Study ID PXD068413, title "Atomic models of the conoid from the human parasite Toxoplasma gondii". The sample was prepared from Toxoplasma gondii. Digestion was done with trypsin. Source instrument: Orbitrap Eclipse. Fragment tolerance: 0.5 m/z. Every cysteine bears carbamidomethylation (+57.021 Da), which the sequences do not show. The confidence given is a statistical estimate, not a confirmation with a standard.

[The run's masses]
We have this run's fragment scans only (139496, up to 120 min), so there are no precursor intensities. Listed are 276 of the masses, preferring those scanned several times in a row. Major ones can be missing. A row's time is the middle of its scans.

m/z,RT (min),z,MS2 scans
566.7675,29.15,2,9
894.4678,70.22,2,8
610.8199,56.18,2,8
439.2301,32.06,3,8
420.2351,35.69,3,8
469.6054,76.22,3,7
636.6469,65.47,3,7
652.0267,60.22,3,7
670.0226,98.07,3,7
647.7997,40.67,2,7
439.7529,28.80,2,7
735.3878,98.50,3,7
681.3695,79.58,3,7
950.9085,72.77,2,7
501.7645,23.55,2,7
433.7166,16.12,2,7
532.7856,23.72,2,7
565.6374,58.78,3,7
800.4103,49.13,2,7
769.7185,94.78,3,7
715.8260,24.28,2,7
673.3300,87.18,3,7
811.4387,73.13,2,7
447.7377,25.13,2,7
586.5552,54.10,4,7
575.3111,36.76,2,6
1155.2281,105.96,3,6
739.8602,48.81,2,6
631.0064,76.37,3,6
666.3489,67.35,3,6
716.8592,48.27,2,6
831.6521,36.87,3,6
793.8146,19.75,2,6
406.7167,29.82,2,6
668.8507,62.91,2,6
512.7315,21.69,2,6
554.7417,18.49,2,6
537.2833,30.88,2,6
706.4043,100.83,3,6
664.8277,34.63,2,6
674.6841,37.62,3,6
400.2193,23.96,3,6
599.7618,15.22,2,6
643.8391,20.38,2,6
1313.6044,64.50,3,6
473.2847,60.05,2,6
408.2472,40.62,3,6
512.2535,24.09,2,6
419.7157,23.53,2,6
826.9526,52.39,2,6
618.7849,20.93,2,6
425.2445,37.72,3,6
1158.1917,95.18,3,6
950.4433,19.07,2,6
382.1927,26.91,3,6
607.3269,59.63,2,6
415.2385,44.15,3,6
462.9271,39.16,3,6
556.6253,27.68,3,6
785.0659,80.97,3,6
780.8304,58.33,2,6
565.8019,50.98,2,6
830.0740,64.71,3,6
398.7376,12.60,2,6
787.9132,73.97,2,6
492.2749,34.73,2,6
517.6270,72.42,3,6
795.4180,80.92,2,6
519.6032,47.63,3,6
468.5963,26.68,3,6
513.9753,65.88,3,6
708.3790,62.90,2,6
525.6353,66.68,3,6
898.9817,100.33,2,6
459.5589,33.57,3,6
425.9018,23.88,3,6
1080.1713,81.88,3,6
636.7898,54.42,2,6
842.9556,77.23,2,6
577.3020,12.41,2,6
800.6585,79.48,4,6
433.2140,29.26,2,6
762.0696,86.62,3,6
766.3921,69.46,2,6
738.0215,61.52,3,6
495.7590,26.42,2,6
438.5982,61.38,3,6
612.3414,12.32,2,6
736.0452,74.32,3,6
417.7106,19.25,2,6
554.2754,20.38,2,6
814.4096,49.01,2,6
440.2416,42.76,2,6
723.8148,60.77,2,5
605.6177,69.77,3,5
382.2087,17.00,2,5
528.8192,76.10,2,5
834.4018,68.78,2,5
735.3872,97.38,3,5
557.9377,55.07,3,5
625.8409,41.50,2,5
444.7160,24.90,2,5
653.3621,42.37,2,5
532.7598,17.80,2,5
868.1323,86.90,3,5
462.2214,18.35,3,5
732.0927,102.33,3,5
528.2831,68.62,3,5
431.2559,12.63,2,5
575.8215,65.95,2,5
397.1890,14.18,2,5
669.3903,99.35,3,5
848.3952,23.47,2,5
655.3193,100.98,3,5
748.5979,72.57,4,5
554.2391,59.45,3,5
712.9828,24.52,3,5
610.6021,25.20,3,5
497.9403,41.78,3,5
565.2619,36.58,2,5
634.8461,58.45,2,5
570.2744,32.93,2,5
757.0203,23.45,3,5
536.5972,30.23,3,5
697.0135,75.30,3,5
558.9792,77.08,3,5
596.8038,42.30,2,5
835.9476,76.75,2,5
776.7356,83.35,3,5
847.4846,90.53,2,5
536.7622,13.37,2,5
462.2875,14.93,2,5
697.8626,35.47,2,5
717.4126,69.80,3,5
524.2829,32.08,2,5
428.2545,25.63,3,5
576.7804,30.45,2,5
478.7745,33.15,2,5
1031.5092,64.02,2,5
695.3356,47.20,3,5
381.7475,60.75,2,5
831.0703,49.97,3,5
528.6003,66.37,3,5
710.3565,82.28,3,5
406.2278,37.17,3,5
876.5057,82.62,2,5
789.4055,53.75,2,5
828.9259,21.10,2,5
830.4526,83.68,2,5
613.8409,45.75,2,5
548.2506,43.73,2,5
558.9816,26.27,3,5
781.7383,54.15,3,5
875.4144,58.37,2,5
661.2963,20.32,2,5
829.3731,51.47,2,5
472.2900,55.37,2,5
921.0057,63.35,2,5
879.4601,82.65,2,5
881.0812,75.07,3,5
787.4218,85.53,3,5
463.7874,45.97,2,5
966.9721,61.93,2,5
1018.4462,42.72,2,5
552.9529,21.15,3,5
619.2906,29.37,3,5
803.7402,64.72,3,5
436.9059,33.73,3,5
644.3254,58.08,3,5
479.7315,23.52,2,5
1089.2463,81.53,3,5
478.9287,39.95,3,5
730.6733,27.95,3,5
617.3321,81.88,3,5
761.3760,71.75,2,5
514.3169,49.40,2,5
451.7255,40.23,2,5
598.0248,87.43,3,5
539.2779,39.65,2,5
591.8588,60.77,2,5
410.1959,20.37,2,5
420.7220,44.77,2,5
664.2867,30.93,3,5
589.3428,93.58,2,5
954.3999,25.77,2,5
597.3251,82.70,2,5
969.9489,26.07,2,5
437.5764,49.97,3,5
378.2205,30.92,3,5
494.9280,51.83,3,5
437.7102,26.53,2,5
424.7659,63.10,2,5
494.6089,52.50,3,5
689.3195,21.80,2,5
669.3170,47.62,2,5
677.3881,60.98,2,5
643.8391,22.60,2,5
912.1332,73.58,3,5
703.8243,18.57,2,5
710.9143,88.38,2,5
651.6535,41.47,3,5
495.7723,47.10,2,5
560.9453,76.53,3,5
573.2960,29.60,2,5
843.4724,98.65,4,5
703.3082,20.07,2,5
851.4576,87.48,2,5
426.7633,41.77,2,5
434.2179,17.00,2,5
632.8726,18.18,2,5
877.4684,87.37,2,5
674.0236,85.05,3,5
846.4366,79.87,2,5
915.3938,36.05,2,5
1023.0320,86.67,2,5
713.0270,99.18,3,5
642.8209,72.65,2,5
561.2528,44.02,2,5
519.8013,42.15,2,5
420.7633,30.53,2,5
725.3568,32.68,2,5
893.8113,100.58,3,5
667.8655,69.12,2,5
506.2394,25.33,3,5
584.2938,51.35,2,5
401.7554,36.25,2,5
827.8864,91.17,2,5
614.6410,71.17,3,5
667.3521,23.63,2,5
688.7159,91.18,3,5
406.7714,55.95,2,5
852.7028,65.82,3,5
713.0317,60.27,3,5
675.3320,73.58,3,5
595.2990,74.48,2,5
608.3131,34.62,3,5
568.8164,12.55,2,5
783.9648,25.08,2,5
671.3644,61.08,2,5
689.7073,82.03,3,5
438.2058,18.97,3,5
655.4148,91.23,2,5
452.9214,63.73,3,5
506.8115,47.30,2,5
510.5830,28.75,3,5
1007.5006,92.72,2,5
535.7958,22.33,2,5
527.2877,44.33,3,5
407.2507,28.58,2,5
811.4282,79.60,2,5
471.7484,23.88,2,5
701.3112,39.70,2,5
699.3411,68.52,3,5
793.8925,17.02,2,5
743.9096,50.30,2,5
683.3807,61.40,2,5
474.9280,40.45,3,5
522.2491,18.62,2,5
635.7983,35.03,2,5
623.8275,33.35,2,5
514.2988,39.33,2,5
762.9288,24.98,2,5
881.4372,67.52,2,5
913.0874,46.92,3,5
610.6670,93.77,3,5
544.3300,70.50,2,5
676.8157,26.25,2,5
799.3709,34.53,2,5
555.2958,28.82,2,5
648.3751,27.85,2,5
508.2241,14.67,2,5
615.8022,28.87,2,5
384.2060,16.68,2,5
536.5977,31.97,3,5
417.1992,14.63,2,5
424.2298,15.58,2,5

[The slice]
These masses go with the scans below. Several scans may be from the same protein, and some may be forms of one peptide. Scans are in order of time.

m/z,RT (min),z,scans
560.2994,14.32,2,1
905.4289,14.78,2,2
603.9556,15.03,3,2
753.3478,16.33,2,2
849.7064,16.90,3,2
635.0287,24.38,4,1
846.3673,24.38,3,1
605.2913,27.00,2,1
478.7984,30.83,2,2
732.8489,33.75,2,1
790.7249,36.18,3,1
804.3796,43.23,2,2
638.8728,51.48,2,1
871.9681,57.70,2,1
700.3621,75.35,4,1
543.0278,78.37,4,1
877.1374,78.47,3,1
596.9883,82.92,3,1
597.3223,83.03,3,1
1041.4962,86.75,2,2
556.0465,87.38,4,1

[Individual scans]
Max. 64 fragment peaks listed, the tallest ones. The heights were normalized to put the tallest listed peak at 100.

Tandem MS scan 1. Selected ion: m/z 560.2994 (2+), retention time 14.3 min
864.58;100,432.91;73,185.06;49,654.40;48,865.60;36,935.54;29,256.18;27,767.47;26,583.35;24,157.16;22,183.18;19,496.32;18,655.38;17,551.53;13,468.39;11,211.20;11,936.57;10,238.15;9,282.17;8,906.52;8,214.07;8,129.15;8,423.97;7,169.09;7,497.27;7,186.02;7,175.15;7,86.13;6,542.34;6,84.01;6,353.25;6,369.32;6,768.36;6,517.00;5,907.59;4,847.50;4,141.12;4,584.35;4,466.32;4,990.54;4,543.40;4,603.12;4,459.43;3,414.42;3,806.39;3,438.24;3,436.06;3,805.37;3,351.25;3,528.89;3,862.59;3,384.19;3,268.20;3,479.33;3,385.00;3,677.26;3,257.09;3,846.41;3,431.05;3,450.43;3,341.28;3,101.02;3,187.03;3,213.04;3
Assigned peaks: 175.15 -> y1 +R | 496.32 -> y4 +PHS | 583.35 -> y5 +S | 654.40 -> y6 +A | 767.47 -> y7 +L | 864.58 -> y8 +P | 432.91 -> y8(2+) | 935.54 -> y9 +A | 468.39 -> y9(2+) | 185.06 -> b2 +SP | 256.18 -> b3 +A | 353.25 -> b4 +P | 466.32 -> b5 +L | 479.33 -> y4-NH3 | 847.50 -> y8-NH3 | 238.15 -> b3-H2O | 157.16 -> a2 or y1-H2O | 551.53 -> precursor-H2O(2+) | 86.13 -> imm. L/I | 497.27 -> y4 13C | 584.35 -> y5 13C | 655.38 -> y6 13C | 768.36 -> y7 13C | 865.60 -> y8 13C | 936.57 -> y9 13C
First choice: SPAPLASPHSR
Chance of being right: 0.99

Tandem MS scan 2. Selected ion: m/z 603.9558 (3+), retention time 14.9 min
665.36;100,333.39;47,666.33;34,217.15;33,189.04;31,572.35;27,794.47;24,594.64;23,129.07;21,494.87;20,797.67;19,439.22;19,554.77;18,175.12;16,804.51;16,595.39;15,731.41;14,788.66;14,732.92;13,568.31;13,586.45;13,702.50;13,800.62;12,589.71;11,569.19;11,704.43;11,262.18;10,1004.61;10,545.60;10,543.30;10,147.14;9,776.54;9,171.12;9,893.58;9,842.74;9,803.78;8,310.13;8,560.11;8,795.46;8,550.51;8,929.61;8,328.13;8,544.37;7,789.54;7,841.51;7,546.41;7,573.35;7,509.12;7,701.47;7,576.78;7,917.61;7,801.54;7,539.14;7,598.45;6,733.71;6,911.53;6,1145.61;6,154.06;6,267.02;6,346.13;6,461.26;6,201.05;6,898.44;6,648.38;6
Assigned peaks: 175.12 -> y1 +R | 439.22 -> y3 +TY | 568.31 -> y4 +E | 665.36 -> y5 +P | 333.39 -> y5(2+) | 794.47 -> y6 +E | 893.58 -> y7 +V | 704.43 -> y11(2+) | 732.92 -> y12(2+) +G | 797.67 -> y13(2+) +E | 217.15 -> b2 +SE | 346.13 -> b3 +E | 917.61 -> b8 | 1145.61 -> b10 +VE | 648.38 -> y5-NH3 | 328.13 -> b3-H2O | 189.04 -> a2 | 666.33 -> y5 13C | 795.46 -> y6 13C
First choice: SEEGKKEEVEPETYR
Chance of being right: 0.99

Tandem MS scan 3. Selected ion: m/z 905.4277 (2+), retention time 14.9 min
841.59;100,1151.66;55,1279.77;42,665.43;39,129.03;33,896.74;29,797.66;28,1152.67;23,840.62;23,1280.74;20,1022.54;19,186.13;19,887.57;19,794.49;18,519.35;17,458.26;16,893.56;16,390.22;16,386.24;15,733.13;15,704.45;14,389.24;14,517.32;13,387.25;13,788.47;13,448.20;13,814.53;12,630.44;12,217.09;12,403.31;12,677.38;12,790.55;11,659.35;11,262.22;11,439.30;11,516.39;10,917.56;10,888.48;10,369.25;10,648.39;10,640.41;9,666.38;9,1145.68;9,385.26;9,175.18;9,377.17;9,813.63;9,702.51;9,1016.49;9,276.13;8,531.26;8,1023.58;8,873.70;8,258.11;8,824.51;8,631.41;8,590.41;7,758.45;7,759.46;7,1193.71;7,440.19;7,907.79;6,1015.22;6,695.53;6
The same neutral mass as scan 2, at another charge and at about the same time. Shared peaks include scan 2's y1, y3, y5, y6, y7, y11(2+), y12(2+) and y13(2+).
Assigned peaks: 175.18 -> y1 +R | 439.30 -> y3 +TY | 665.43 -> y5 +PE | 794.49 -> y6 +E | 893.56 -> y7 +V | 1022.54 -> y8 +E | 1151.66 -> y9 +E | 1279.77 -> y10 +K | 640.41 -> y10(2+) | 704.45 -> y11(2+) +K | 733.13 -> y12(2+) +G | 797.66 -> y13(2+) +E | 217.09 -> b2 +SE | 403.31 -> b4 +EG | 531.26 -> b5 +K | 659.35 -> b6 +K | 788.47 -> b7 +E | 917.56 -> b8 +E | 1016.49 -> b9 +V | 1145.68 -> b10 +E | 648.39 -> y5-NH3 | 695.53 -> y11-H2O(2+) | 385.26 -> b4-H2O | 896.74 -> precursor-H2O(2+) | 666.38 -> y5 13C | 1023.58 -> y8 13C | 1152.67 -> y9 13C | 1280.74 -> y10 13C
First choice: SEEGKKEEVEPETYR
Chance of being right: 0.99

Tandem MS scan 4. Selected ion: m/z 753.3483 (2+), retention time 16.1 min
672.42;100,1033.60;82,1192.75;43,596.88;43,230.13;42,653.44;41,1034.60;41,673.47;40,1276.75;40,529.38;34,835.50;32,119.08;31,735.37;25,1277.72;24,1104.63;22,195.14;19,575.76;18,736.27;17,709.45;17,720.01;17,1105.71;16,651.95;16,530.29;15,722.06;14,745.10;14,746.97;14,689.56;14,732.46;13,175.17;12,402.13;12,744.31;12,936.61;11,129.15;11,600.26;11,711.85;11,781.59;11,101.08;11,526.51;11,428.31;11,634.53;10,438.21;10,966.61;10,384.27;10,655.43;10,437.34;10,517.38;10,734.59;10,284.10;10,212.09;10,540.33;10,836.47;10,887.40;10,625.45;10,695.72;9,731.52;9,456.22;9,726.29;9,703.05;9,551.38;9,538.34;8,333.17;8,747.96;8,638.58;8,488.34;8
Assigned peaks: 333.17 -> y3 +GEK | 672.42 -> y6 +PNQ | 835.50 -> y7 +Y | 936.61 -> y8 +T | 1033.60 -> y9 +P | 517.38 -> y9(2+) | 1104.63 -> y10 +A | 1276.75 -> y12 +GD | 703.05 -> y13(2+) +Q | 230.13 -> b2 +TQ | 402.13 -> b4 +GD | 129.15 -> y1-H2O | 655.43 -> y6-NH3 | 384.27 -> b4-H2O | 456.22 -> b5-NH3 | 653.44 -> b7-H2O | 744.31 -> precursor-H2O(2+) | 673.47 -> y6 13C | 836.47 -> y7 13C | 1034.60 -> y9 13C | 1105.71 -> y10 13C | 1277.72 -> y12 13C
First choice: TQGDAPTYPNQGEK
Chance of being right: 0.99

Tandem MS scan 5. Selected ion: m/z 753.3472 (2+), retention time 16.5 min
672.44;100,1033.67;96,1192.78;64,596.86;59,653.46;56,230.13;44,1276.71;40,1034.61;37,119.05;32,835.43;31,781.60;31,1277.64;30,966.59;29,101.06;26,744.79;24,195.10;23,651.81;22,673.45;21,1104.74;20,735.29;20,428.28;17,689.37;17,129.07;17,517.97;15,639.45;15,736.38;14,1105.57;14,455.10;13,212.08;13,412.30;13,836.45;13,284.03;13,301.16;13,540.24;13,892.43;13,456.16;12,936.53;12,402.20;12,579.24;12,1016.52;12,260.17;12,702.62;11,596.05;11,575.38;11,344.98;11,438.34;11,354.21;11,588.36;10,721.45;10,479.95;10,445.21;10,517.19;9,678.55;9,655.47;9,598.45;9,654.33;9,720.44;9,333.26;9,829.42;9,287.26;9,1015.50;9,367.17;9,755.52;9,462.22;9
The same precursor as scan 4 and at about the same time. Shared peaks include that scan's b4, y3, y6, y7, y8, y9, y10 and y12.
Assigned peaks: 333.26 -> y3 +GEK | 575.38 -> y5 +NQ | 672.44 -> y6 +P | 835.43 -> y7 +Y | 936.53 -> y8 +T | 1033.67 -> y9 +P | 1104.74 -> y10 +A | 1276.71 -> y12 +GD | 230.13 -> b2 +TQ | 287.26 -> b3 +G | 402.20 -> b4 +D | 655.47 -> y6-NH3 | 1015.50 -> y9-H2O | 1016.52 -> y9-NH3 | 212.08 -> b2-H2O | 653.46 -> b7-H2O | 445.21 -> a5 | 673.45 -> y6 13C | 836.45 -> y7 13C | 1034.61 -> y9 13C | 1105.57 -> y10 13C | 1277.64 -> y12 13C
First choice: TQGDAPTYPNQGEK
Chance of being right: 0.99

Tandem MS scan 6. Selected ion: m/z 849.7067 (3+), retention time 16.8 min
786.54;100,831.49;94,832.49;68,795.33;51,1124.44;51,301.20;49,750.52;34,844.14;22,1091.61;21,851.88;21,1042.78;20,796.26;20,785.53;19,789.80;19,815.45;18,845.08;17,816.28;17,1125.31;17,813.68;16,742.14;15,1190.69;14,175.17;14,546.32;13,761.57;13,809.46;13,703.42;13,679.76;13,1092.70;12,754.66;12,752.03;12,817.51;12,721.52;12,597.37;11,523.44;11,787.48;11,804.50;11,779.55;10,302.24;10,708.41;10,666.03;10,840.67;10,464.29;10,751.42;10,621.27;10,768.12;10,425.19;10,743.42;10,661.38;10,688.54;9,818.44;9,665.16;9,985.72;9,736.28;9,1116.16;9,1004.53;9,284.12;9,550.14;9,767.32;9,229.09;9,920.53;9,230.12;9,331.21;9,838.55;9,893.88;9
Assigned peaks: 175.17 -> y1 +R | 761.57 -> y6 | 1004.53 -> y8 +NE | 1091.61 -> y9 +S | 546.32 -> y9(2+) | 1190.69 -> y10 +V | 795.33 -> y14(2+) | 1042.78 -> y19(2+) | 1124.44 -> y20(2+) +Y | 301.20 -> b2 +YH | 464.29 -> b3 +Y | 893.88 -> b16(2+) | 844.14 -> precursor-H2O(3+) | 1092.70 -> y9 13C
First choice: YHYDSGHVSSSHVSNESHSFQR
Chance of being right: 0.99

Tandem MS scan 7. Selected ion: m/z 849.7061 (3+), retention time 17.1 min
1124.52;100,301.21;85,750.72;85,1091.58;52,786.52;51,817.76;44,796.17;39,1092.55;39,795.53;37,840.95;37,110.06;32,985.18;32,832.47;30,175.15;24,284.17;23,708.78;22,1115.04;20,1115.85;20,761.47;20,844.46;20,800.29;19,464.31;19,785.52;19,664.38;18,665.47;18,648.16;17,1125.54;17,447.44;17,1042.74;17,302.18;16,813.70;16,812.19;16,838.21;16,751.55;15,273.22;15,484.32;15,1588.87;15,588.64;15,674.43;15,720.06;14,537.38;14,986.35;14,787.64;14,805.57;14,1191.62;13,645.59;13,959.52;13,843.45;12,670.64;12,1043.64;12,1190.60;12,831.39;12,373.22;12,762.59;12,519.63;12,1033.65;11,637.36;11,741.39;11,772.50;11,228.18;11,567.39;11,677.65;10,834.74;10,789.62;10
The same precursor as scan 6 and at about the same time. Shared peaks include that scan's b2, b3, y1, y6, y9, y10 and y19(2+).
Assigned peaks: 175.15 -> y1 +R | 537.38 -> y4 +SFQ | 674.43 -> y5 +H | 761.47 -> y6 +S | 1091.58 -> y9 +SNE | 1190.60 -> y10 +V | 664.38 -> y11(2+) +H | 1588.87 -> y14 +SSS | 844.46 -> y15(2+) +V | 985.18 -> y18(2+) +SGH | 1042.74 -> y19(2+) +D | 301.21 -> b2 +YH | 464.31 -> b3 +Y | 959.52 -> b8 | 567.39 -> b10(2+) +SS | 772.50 -> b14(2+) | 1033.65 -> y19-H2O(2+) | 720.06 -> b13-H2O(2+) | 273.22 -> a2 | 832.47 -> a7 | 110.06 -> imm. H | 762.59 -> y6 13C | 1092.55 -> y9 13C
First choice: YHYDSGHVSSSHVSNESHSFQR
Chance of being right: 0.99

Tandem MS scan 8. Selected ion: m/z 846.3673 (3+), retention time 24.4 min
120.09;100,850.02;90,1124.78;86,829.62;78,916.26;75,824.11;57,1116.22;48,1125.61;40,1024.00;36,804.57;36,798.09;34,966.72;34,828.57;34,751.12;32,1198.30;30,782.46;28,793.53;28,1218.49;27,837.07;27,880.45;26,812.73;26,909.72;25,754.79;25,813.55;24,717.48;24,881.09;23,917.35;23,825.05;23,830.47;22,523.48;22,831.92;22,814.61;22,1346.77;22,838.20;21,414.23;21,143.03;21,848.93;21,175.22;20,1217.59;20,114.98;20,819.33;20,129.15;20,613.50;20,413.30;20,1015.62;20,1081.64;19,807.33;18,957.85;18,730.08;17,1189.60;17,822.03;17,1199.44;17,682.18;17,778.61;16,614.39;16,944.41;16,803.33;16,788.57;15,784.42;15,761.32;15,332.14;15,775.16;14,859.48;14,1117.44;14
Assigned peaks: 413.30 -> y3 +HEK | 613.50 -> y5 +AE | 829.62 -> y7 +SE | 944.41 -> y8 +D | 1217.59 -> y11 +GSE | 824.11 -> y15(2+) | 880.45 -> y16(2+) +I | 916.26 -> y17(2+) +A | 966.72 -> y18(2+) +T | 1124.78 -> y21(2+) +SDN | 1198.30 -> y22(2+) +F | 143.03 -> b2 +AA | 754.79 -> b22(3+) | 129.15 -> y1-H2O | 761.32 -> b8-NH3 | 788.57 -> b16-H2O(2+) | 114.98 -> a2 | 120.09 -> imm. F | 830.47 -> y7 13C
First choice: AAFSDNTAIGDKEGSEDSEAEHEK
Chance of being right: 0.99

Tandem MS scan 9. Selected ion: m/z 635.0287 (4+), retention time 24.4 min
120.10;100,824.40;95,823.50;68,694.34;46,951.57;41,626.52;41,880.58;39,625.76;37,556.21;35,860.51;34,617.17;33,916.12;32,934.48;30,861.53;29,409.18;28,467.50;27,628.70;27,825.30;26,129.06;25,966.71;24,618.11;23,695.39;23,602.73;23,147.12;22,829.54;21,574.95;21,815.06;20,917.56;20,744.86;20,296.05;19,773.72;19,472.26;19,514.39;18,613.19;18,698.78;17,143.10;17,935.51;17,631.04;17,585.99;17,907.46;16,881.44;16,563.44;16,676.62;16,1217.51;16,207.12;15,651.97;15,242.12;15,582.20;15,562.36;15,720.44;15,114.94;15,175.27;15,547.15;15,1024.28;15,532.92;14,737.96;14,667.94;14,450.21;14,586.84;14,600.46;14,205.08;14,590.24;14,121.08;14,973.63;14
Same neutral mass as scan 8, in a different charge state and at about the same time. Recurring here: that scan's b2, y5, y7, y11, y16(2+), y17(2+) and y18(2+).
Assigned peaks: 147.12 -> y1 +K | 207.12 -> y3(2+) +HE | 613.19 -> y5 +AE | 829.54 -> y7 +SE | 1217.51 -> y11 | 737.96 -> y13(2+) +KE | 823.50 -> y15(2+) +GD | 880.58 -> y16(2+) +I | 916.12 -> y17(2+) +A | 966.71 -> y18(2+) +T | 143.10 -> b2 +AA | 129.06 -> y1-H2O | 651.97 -> b13-H2O(2+) | 114.94 -> a2 | 120.10 -> imm. F
First choice: AAFSDNTAIGDKEGSEDSEAEHEK
Chance of being right: 0.99

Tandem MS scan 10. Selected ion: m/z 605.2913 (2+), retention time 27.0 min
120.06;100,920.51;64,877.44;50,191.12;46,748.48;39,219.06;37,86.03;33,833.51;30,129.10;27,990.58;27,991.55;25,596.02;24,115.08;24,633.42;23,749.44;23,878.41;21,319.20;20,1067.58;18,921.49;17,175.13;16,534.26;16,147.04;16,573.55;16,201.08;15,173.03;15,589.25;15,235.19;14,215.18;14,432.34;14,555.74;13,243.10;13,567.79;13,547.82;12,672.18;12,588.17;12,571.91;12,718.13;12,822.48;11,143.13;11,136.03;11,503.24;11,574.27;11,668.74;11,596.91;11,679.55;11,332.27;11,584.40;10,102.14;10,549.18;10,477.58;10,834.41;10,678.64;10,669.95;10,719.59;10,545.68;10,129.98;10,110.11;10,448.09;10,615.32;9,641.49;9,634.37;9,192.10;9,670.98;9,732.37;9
Assigned peaks: 147.04 -> y1 +K | 319.20 -> y3 +GD | 432.34 -> y4 +I | 503.24 -> y5 +A | 833.51 -> y8 +DNT | 920.51 -> y9 +S | 1067.58 -> y10 +F | 143.13 -> b2 +AA | 129.10 -> y1-H2O | 589.25 -> b6-NH3 | 115.08 -> a2 | 86.03 -> imm. L/I | 120.06 -> imm. F | 834.41 -> y8 13C | 921.49 -> y9 13C
First choice: AAFSDNTAIGDK
Chance of being right: 0.99

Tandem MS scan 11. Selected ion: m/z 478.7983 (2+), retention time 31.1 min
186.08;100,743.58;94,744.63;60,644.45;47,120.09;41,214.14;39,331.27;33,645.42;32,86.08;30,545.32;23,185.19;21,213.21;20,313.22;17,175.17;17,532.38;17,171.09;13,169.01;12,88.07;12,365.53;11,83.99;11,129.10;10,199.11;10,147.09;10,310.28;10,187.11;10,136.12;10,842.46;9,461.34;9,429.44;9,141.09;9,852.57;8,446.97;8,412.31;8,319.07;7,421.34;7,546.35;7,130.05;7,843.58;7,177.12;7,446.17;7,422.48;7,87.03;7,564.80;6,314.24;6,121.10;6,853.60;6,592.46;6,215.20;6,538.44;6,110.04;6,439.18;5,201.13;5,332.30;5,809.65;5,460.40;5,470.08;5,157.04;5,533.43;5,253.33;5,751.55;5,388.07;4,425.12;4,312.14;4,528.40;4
Assigned peaks: 175.17 -> y1 +R | 461.34 -> y4 +ATN | 532.38 -> y5 +A | 645.42 -> y6 +L | 213.21 -> b2 +IV | 312.14 -> b3 +V | 185.19 -> a2 | 533.43 -> y5 13C
First choice: IVVLAATNR
Chance of being right: 0.98

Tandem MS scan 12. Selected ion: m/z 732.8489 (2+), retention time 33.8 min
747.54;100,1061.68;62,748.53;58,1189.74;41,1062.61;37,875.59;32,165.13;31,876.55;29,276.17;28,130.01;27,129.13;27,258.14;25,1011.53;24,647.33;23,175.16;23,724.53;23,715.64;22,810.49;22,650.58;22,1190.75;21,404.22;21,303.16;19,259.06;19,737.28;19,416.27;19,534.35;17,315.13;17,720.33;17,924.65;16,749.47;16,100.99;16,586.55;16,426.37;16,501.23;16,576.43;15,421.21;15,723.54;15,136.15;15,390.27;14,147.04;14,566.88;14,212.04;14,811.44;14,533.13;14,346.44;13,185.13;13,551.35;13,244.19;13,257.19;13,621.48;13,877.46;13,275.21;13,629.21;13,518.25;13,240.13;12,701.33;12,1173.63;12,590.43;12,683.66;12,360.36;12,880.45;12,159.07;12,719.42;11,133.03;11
Assigned peaks: 175.16 -> y1 +R | 303.16 -> y2 +Q | 416.27 -> y3 +L | 747.54 -> y6 +PSF | 875.59 -> y7 +Q | 1061.68 -> y9 +GE | 1189.74 -> y10 +Q | 276.17 -> b2 +M[Oxidation]Q | 404.22 -> b3 +Q | 590.43 -> b5 +GE | 258.14 -> b2-H2O | 701.33 -> b6-NH3 | 650.58 -> y5 or y11-H2O(2+) | 748.53 -> y6 13C | 1062.61 -> y9 13C | 1190.75 -> y10 13C
First choice: M[Oxidation]QQGEQPSFLQR
Chance of being right: 0.99

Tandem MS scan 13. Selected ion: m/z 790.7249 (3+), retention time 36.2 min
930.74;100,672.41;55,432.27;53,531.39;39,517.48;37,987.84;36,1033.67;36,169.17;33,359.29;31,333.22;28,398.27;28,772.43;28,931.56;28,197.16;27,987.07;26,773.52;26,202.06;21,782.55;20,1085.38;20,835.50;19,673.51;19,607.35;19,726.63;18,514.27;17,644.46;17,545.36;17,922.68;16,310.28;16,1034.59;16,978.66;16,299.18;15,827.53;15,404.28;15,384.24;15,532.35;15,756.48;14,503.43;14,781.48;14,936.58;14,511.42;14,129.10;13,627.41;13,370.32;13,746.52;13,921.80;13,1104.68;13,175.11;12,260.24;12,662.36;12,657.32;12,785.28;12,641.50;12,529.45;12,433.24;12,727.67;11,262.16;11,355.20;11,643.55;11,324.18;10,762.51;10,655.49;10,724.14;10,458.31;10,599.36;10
Compared with scan 4, the neutral mass is about 864.47 Da heavier. Recurring here: scan 4's y3, y6, y7, y8, y9, y9(2+) and y10.
Assigned peaks: 333.22 -> y3 +GEK | 672.41 -> y6 +PNQ | 835.50 -> y7 +Y | 936.58 -> y8 +T | 1033.67 -> y9 +P | 517.48 -> y9(2+) | 1104.68 -> y10 +A | 930.74 -> y17(2+) | 987.07 -> y18(2+) +L | 1085.38 -> y20(2+) +PV | 202.06 -> b2 +SN | 299.18 -> b3 +P | 398.27 -> b4 +V | 511.42 -> b5 +L | 370.32 -> a4 | 673.51 -> y6 13C | 1034.59 -> y9 13C
First choice: SNPVLPEKTQGDAPTYPNQGEK
Chance of being right: 0.99

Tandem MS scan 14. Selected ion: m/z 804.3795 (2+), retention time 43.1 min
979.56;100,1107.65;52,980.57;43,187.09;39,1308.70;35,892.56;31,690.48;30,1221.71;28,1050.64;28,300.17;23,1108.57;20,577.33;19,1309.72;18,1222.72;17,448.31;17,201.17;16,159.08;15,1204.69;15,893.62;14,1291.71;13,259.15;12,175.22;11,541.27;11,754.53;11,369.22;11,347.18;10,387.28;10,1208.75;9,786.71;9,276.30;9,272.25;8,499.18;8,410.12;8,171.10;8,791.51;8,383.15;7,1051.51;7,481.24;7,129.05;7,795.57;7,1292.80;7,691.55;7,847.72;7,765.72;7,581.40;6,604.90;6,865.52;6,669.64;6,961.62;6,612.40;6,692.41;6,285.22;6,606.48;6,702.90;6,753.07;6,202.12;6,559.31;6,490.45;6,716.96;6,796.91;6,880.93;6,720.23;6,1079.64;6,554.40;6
Assigned peaks: 175.22 -> y1 +R | 276.30 -> y2 +T | 347.18 -> y3 +A | 448.31 -> y4 +T | 577.33 -> y5 +E | 690.48 -> y6 +I | 892.56 -> y8 +SD | 979.56 -> y9 +S | 490.45 -> y9(2+) | 1050.64 -> y10 +A | 1107.65 -> y11 +G | 554.40 -> y11(2+) | 1221.71 -> y12 +N | 1308.70 -> y13 +S | 187.09 -> b2 +DA | 300.17 -> b3 +L | 387.28 -> b4 +S | 259.15 -> y2-NH3 | 559.31 -> y5-H2O | 961.62 -> y9-H2O | 1204.69 -> y12-NH3 | 1291.71 -> y13-NH3 | 369.22 -> b4-H2O | 541.27 -> b6-NH3 | 612.40 -> b7-NH3 | 159.08 -> a2 | 272.25 -> a3 | 795.57 -> precursor-H2O(2+) | 691.55 -> y6 13C | 893.62 -> y8 13C | 980.57 -> y9 13C | 1051.51 -> y10 13C | 1108.57 -> y11 13C | 1222.72 -> y12 13C | 1292.80 -> y13-NH3 13C | 1309.72 -> y13 13C
First choice: DALSNGASSDIETATR
Chance of being right: 0.99

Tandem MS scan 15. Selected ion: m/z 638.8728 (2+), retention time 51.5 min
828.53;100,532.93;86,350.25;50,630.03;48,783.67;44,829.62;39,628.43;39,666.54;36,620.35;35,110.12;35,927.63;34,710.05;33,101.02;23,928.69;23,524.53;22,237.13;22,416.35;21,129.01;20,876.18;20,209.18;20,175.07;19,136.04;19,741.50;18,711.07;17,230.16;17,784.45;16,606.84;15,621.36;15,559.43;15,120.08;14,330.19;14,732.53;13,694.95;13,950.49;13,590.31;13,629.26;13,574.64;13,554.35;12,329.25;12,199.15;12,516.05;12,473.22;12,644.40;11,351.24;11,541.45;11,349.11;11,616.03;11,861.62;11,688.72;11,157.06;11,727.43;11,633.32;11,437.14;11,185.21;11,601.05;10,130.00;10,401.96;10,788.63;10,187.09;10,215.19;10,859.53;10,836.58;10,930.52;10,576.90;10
Assigned peaks: 175.07 -> y1 +R | 416.35 -> y4 +VAA | 628.43 -> y6 +PD | 741.50 -> y7 +L | 828.53 -> y8 +S | 927.63 -> y9 +V | 532.93 -> y10(2+) +H | 350.25 -> b3 +IVH | 861.62 -> b8 | 185.21 -> a2 | 630.03 -> precursor-H2O(2+) | 110.12 -> imm. H | 351.24 -> b3 13C | 629.26 -> y6 13C | 829.62 -> y8 13C | 928.69 -> y9 13C
First choice: IVHVSLPDVAAR
Chance of being right: 0.99

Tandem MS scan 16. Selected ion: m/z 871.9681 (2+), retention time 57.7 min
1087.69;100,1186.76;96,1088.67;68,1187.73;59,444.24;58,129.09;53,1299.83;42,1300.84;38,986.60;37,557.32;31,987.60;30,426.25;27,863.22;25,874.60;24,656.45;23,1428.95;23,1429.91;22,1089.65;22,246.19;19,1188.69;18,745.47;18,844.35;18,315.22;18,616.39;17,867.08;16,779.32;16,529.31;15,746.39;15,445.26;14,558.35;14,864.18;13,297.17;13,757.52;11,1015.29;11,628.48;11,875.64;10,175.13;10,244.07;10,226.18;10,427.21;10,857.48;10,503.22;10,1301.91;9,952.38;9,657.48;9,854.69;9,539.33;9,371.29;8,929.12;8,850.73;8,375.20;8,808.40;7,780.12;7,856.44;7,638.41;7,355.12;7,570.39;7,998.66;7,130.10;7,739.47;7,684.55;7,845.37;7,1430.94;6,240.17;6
Assigned peaks: 175.13 -> y1 +R | 246.19 -> y2 +A | 375.20 -> y3 +E | 503.22 -> y4 +Q | 616.39 -> y5 +L | 745.47 -> y6 +E | 986.60 -> y8 +LQ | 1087.69 -> y9 +T | 1186.76 -> y10 +V | 1299.83 -> y11 +I | 1428.95 -> y12 +E | 779.32 -> y13(2+) +K | 315.22 -> b3 +ADK | 444.24 -> b4 +E | 557.32 -> b5 +I | 656.45 -> b6 +V | 757.52 -> b7 +T | 998.66 -> b9 +LQ | 856.44 -> y7-NH3 | 297.17 -> b3-H2O | 426.25 -> b4-H2O | 539.33 -> b5-H2O | 638.41 -> b6-H2O | 739.47 -> b7-H2O | 529.31 -> a5 | 628.48 -> a6 | 863.22 -> precursor-H2O(2+) | 445.26 -> b4 13C | 558.35 -> b5 13C | 657.48 -> b6 13C | 1088.67 -> y9 13C | 1187.73 -> y10 13C | 1300.84 -> y11 13C | 1429.91 -> y12 13C
First choice: ADKEIVTLQELQEAR
Chance of being right: 0.99

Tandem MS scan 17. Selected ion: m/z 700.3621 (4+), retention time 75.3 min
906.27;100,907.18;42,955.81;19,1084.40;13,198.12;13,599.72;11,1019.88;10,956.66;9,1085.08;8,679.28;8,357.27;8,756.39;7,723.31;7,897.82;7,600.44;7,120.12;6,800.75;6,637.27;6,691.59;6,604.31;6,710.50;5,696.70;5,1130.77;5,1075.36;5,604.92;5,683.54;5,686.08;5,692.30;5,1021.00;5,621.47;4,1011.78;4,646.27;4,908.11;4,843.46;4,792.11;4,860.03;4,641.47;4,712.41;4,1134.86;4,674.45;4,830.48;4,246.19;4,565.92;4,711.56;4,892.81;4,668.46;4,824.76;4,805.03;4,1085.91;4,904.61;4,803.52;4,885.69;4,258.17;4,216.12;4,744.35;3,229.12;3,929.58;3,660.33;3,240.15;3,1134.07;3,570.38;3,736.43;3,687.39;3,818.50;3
Assigned peaks: 246.19 -> y2 +AR | 687.39 -> y6 | 843.46 -> y8 +GV | 736.43 -> y13(2+) | 906.27 -> y16(2+) +PLE | 955.81 -> y17(2+) +V | 1019.88 -> y18(2+) +Q | 1084.40 -> y19(2+) +E | 216.12 -> b3 +GSA | 599.72 -> b12(2+) | 357.27 -> y3-H2O | 198.12 -> b3-H2O | 120.12 -> imm. F
First choice: GSALGFVEQVPLEDRYGHGVAQLEAR
Chance of being right: 0.99

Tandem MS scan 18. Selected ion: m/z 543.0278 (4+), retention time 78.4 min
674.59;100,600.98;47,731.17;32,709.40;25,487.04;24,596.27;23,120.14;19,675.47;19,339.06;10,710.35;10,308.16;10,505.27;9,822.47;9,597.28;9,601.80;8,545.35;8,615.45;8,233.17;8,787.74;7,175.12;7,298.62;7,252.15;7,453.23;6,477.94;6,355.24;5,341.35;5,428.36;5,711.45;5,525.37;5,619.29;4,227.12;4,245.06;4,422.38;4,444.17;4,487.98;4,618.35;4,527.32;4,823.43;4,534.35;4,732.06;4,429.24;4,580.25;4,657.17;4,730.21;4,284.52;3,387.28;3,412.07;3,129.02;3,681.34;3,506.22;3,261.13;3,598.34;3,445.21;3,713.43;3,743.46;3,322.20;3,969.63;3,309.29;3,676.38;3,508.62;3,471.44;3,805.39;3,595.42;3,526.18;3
Assigned peaks: 175.12 -> y1 +R | 615.45 -> y6 | 308.16 -> y6(2+) | 487.04 -> y9(2+) +ELD | 600.98 -> y11(2+) +LD | 674.59 -> y12(2+) +F | 731.17 -> y13(2+) +I | 252.15 -> b2 +NH | 339.06 -> b3 +S | 596.27 -> b5 +PC | 709.40 -> b6 +I | 355.24 -> b6(2+) | 822.47 -> b7 +I | 969.63 -> b8 +F | 527.32 -> y5-NH3 | 713.43 -> y7-NH3 | 322.20 -> b3-NH3 | 805.39 -> b7-NH3 | 120.14 -> imm. F | 597.28 -> b5 13C | 710.35 -> b6 13C | 823.43 -> b7 13C
First choice: NHSPCIIFLDELDAVGGRR
Chance of being right: 0.99

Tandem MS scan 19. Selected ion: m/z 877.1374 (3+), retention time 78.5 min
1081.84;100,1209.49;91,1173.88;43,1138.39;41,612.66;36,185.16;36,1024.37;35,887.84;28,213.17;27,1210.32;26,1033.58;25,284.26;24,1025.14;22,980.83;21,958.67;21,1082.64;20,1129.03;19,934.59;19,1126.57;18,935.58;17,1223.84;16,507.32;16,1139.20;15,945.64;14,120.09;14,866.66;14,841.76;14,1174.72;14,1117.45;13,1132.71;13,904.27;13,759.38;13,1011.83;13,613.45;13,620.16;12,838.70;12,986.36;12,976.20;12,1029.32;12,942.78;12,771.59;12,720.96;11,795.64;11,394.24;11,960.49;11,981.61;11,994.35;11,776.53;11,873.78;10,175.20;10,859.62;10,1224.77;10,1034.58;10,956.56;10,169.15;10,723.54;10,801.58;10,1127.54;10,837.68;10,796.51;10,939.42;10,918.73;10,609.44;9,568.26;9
Assigned peaks: 175.20 -> y1 +R | 1126.57 -> y10 | 612.66 -> y11(2+) +P | 795.64 -> y14(2+) +RPI | 887.84 -> y16(2+) +AL | 980.83 -> y18(2+) +AD | 1024.37 -> y19(2+) +S | 1081.84 -> y20(2+) +D | 1138.39 -> y21(2+) +L | 759.38 -> y21(3+) | 1173.88 -> y22(2+) +A | 1209.49 -> y23(2+) +A | 213.17 -> b2 +VL | 284.26 -> b3 +A | 723.54 -> b8-H2O | 185.16 -> a2 | 1127.54 -> y10 13C
First choice: VLAALDSADALRPIPPAPSTYTYAR
Chance of being right: 0.99

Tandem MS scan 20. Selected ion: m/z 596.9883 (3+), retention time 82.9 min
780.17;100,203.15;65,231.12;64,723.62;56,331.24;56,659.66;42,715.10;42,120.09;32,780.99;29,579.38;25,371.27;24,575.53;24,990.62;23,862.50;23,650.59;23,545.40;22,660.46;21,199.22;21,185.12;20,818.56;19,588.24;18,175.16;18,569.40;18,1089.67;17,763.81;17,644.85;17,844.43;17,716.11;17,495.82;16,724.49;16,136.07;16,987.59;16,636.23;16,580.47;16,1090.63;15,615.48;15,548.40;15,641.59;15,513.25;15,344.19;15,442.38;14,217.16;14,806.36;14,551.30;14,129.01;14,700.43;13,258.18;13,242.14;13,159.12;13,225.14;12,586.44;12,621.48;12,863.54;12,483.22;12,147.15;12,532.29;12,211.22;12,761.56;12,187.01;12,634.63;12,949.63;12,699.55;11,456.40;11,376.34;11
Assigned peaks: 147.15 -> y1 +K | 331.24 -> y3 +PS | 862.50 -> y7 | 990.62 -> y8 +Q | 495.82 -> y8(2+) | 1089.67 -> y9 +V | 545.40 -> y9(2+) | 659.66 -> y11(2+) +EV | 723.62 -> y12(2+) +Q | 780.17 -> y13(2+) +L | 844.43 -> y14(2+) +E | 231.12 -> b2 +TE | 344.19 -> b3 +L | 700.43 -> b6 +QEV | 217.16 -> y2-NH3 | 203.15 -> a2 | 120.09 -> imm. F | 863.54 -> y7 13C
First choice: TELQEVVQFLRDPSK
Chance of being right: 0.99

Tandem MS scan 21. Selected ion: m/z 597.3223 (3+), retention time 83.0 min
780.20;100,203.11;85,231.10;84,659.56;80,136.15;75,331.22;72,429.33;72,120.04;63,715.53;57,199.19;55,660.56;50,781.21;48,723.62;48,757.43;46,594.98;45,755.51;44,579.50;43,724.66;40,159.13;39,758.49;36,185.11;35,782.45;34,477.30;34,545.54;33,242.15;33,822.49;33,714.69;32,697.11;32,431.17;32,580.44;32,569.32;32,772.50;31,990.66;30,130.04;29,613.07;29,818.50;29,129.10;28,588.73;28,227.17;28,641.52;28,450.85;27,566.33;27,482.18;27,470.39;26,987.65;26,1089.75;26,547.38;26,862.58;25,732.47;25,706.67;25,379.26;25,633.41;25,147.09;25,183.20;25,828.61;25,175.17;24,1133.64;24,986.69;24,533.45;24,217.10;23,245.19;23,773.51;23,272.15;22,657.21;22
Assigned peaks: 147.09 -> y1 +K | 331.22 -> y3 +PS | 715.53 -> y6 +LRD | 862.58 -> y7 +F | 990.66 -> y8 +Q | 1089.75 -> y9 +V | 545.54 -> y9(2+) | 594.98 -> y10(2+) +V | 659.56 -> y11(2+) +E | 723.62 -> y12(2+) +Q | 780.20 -> y13(2+) +L | 231.10 -> b2 +TE | 129.10 -> y1-H2O | 130.04 -> y1-NH3 | 217.10 -> y2-NH3 | 203.11 -> a2 | 120.04 -> imm. F
First choice: TELQEVVQFLRDPSK at M+1
Chance of being right: 0.99

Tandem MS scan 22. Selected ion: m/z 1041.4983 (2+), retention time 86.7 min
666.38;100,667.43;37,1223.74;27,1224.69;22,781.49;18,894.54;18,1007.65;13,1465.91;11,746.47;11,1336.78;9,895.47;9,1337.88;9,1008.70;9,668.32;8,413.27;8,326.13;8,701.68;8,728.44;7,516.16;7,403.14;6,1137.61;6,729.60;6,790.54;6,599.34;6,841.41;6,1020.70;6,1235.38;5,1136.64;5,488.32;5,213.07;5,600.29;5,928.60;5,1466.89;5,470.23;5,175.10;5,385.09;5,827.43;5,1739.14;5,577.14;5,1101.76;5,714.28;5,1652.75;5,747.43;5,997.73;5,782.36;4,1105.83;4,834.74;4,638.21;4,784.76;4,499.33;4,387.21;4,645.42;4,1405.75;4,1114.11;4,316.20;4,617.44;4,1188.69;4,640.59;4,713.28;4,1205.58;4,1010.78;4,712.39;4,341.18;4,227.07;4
Assigned peaks: 175.10 -> y1 +R | 666.38 -> y6 | 781.49 -> y7 +D | 894.54 -> y8 +L | 1007.65 -> y9 +I | 1136.64 -> y10 +E | 1223.74 -> y11 +S | 1336.78 -> y12 +I | 1465.91 -> y13 +E | 488.32 -> b5 | 617.44 -> b6 +E | 746.47 -> b7 +E | 1188.69 -> b11 | 213.07 -> b2-H2O | 413.27 -> b4-H2O | 470.23 -> b5-H2O | 599.34 -> b6-H2O | 728.44 -> b7-H2O | 841.41 -> b8-H2O | 928.60 -> b9-H2O | 667.43 -> y6 13C | 747.43 -> b7 13C | 782.36 -> y7 13C | 895.47 -> y8 13C | 1008.70 -> y9 13C | 1224.69 -> y11 13C | 1337.88 -> y12 13C | 1466.89 -> y13 13C
First choice: ETLSGEEISEILDPSGSYR
Chance of being right: 0.99

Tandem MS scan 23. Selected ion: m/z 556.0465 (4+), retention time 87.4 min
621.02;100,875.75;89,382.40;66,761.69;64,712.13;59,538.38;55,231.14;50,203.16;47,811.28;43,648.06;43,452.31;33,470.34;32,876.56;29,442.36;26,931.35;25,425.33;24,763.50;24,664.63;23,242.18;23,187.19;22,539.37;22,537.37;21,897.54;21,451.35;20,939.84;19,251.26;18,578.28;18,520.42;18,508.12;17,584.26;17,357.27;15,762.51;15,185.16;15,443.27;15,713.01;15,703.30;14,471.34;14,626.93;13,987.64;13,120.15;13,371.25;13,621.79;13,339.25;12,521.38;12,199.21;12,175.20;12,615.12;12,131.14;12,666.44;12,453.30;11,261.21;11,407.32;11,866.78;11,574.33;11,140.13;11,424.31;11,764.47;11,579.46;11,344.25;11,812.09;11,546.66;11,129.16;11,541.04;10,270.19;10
Against scan 20, this peptide measures about 432.21 Da heavier. Shared peaks include scan 20's b2 and b3. Shifted by that mass, divided by the ion's charge: that scan's y3 to 763.50 (y6 here), y8(2+) to 712.13 (y11(2+) here), y9(2+) to 761.69 (y12(2+) here), y11(2+) to 875.75 (y14(2+) here), y12(2+) to 939.84 (y15(2+) here).
Assigned peaks: 175.20 -> y1 +R | 451.35 -> y3 +FE | 666.44 -> y5 +SK | 763.50 -> y6 +P | 382.40 -> y6(2+) | 574.33 -> y9(2+) +LRD | 648.06 -> y10(2+) +F | 712.13 -> y11(2+) +Q | 761.69 -> y12(2+) +V | 811.28 -> y13(2+) +V | 875.75 -> y14(2+) +E | 939.84 -> y15(2+) +Q | 231.14 -> b2 +TE | 344.25 -> b3 +L | 203.16 -> a2 | 584.26 -> y14(3+) or b5-NH3 | 120.15 -> imm. F | 764.47 -> y6 13C
First choice: TELQEVVQFLRDPSKFER
Chance of being right: 0.99

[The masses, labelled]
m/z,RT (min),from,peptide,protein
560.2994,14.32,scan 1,SPAPLASPHSR,Membrane protein FtsH1 (S8F7C1)
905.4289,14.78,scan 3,SEEGKKEEVEPETYR,Membrane protein FtsH1 (S8F7C1)
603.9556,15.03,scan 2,SEEGKKEEVEPETYR,Membrane protein FtsH1 (S8F7C1)
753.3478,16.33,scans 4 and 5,TQGDAPTYPNQGEK,Membrane protein FtsH1 (S8F7C1)
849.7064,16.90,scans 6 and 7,YHYDSGHVSSSHVSNESHSFQR,Membrane protein FtsH1 (S8F7C1)
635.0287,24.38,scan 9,AAFSDNTAIGDKEGSEDSEAEHEK,Membrane protein FtsH1 (S8F7C1)
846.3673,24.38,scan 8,AAFSDNTAIGDKEGSEDSEAEHEK,Membrane protein FtsH1 (S8F7C1)
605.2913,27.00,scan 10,AAFSDNTAIGDK,Membrane protein FtsH1 (S8F7C1)
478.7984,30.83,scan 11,IVVLAATNR,Membrane protein FtsH1 (S8F7C1)
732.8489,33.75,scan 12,M[Oxidation]QQGEQPSFLQR,Membrane protein FtsH1 (S8F7C1)
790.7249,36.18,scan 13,SNPVLPEKTQGDAPTYPNQGEK,Membrane protein FtsH1 (S8F7C1)
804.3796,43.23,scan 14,DALSNGASSDIETATR,Membrane protein FtsH1 (S8F7C1)
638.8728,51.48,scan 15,IVHVSLPDVAAR,Membrane protein FtsH1 (S8F7C1)
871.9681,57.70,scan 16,ADKEIVTLQELQEAR,Membrane protein FtsH1 (S8F7C1)
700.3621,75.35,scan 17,GSALGFVEQVPLEDRYGHGVAQLEAR,Membrane protein FtsH1 (S8F7C1)
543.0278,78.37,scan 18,NHSPCIIFLDELDAVGGRR,Membrane protein FtsH1 (S8F7C1)
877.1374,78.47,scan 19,VLAALDSADALRPIPPAPSTYTYAR,Membrane protein FtsH1 (S8F7C1)
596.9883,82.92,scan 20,TELQEVVQFLRDPSK,Membrane protein FtsH1 (S8F7C1)
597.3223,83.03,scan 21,TELQEVVQFLRDPSK at M+1,Membrane protein FtsH1 (S8F7C1)
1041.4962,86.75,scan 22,ETLSGEEISEILDPSGSYR,Membrane protein FtsH1 (S8F7C1)
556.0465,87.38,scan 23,TELQEVVQFLRDPSKFER,Membrane protein FtsH1 (S8F7C1)

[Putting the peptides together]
- Scans 1, 2, 3, 4, 5, 6, 7, 8, 9, 10, 11, 12, 13, 14, 15, 16, 17, 18, 19, 20, 21, 22 and 23: 18 peptides of Membrane protein FtsH1 (TGME49_259260, S8F7C1). These scans cover residues 107-131, 203-224, 227-248, 361-378, 441-459, 492-500, 517-528, 573-583, 602-616, 628-651, 692-706, 758-783, 801-816, 892-910 and 920-931 of its 1250 residues.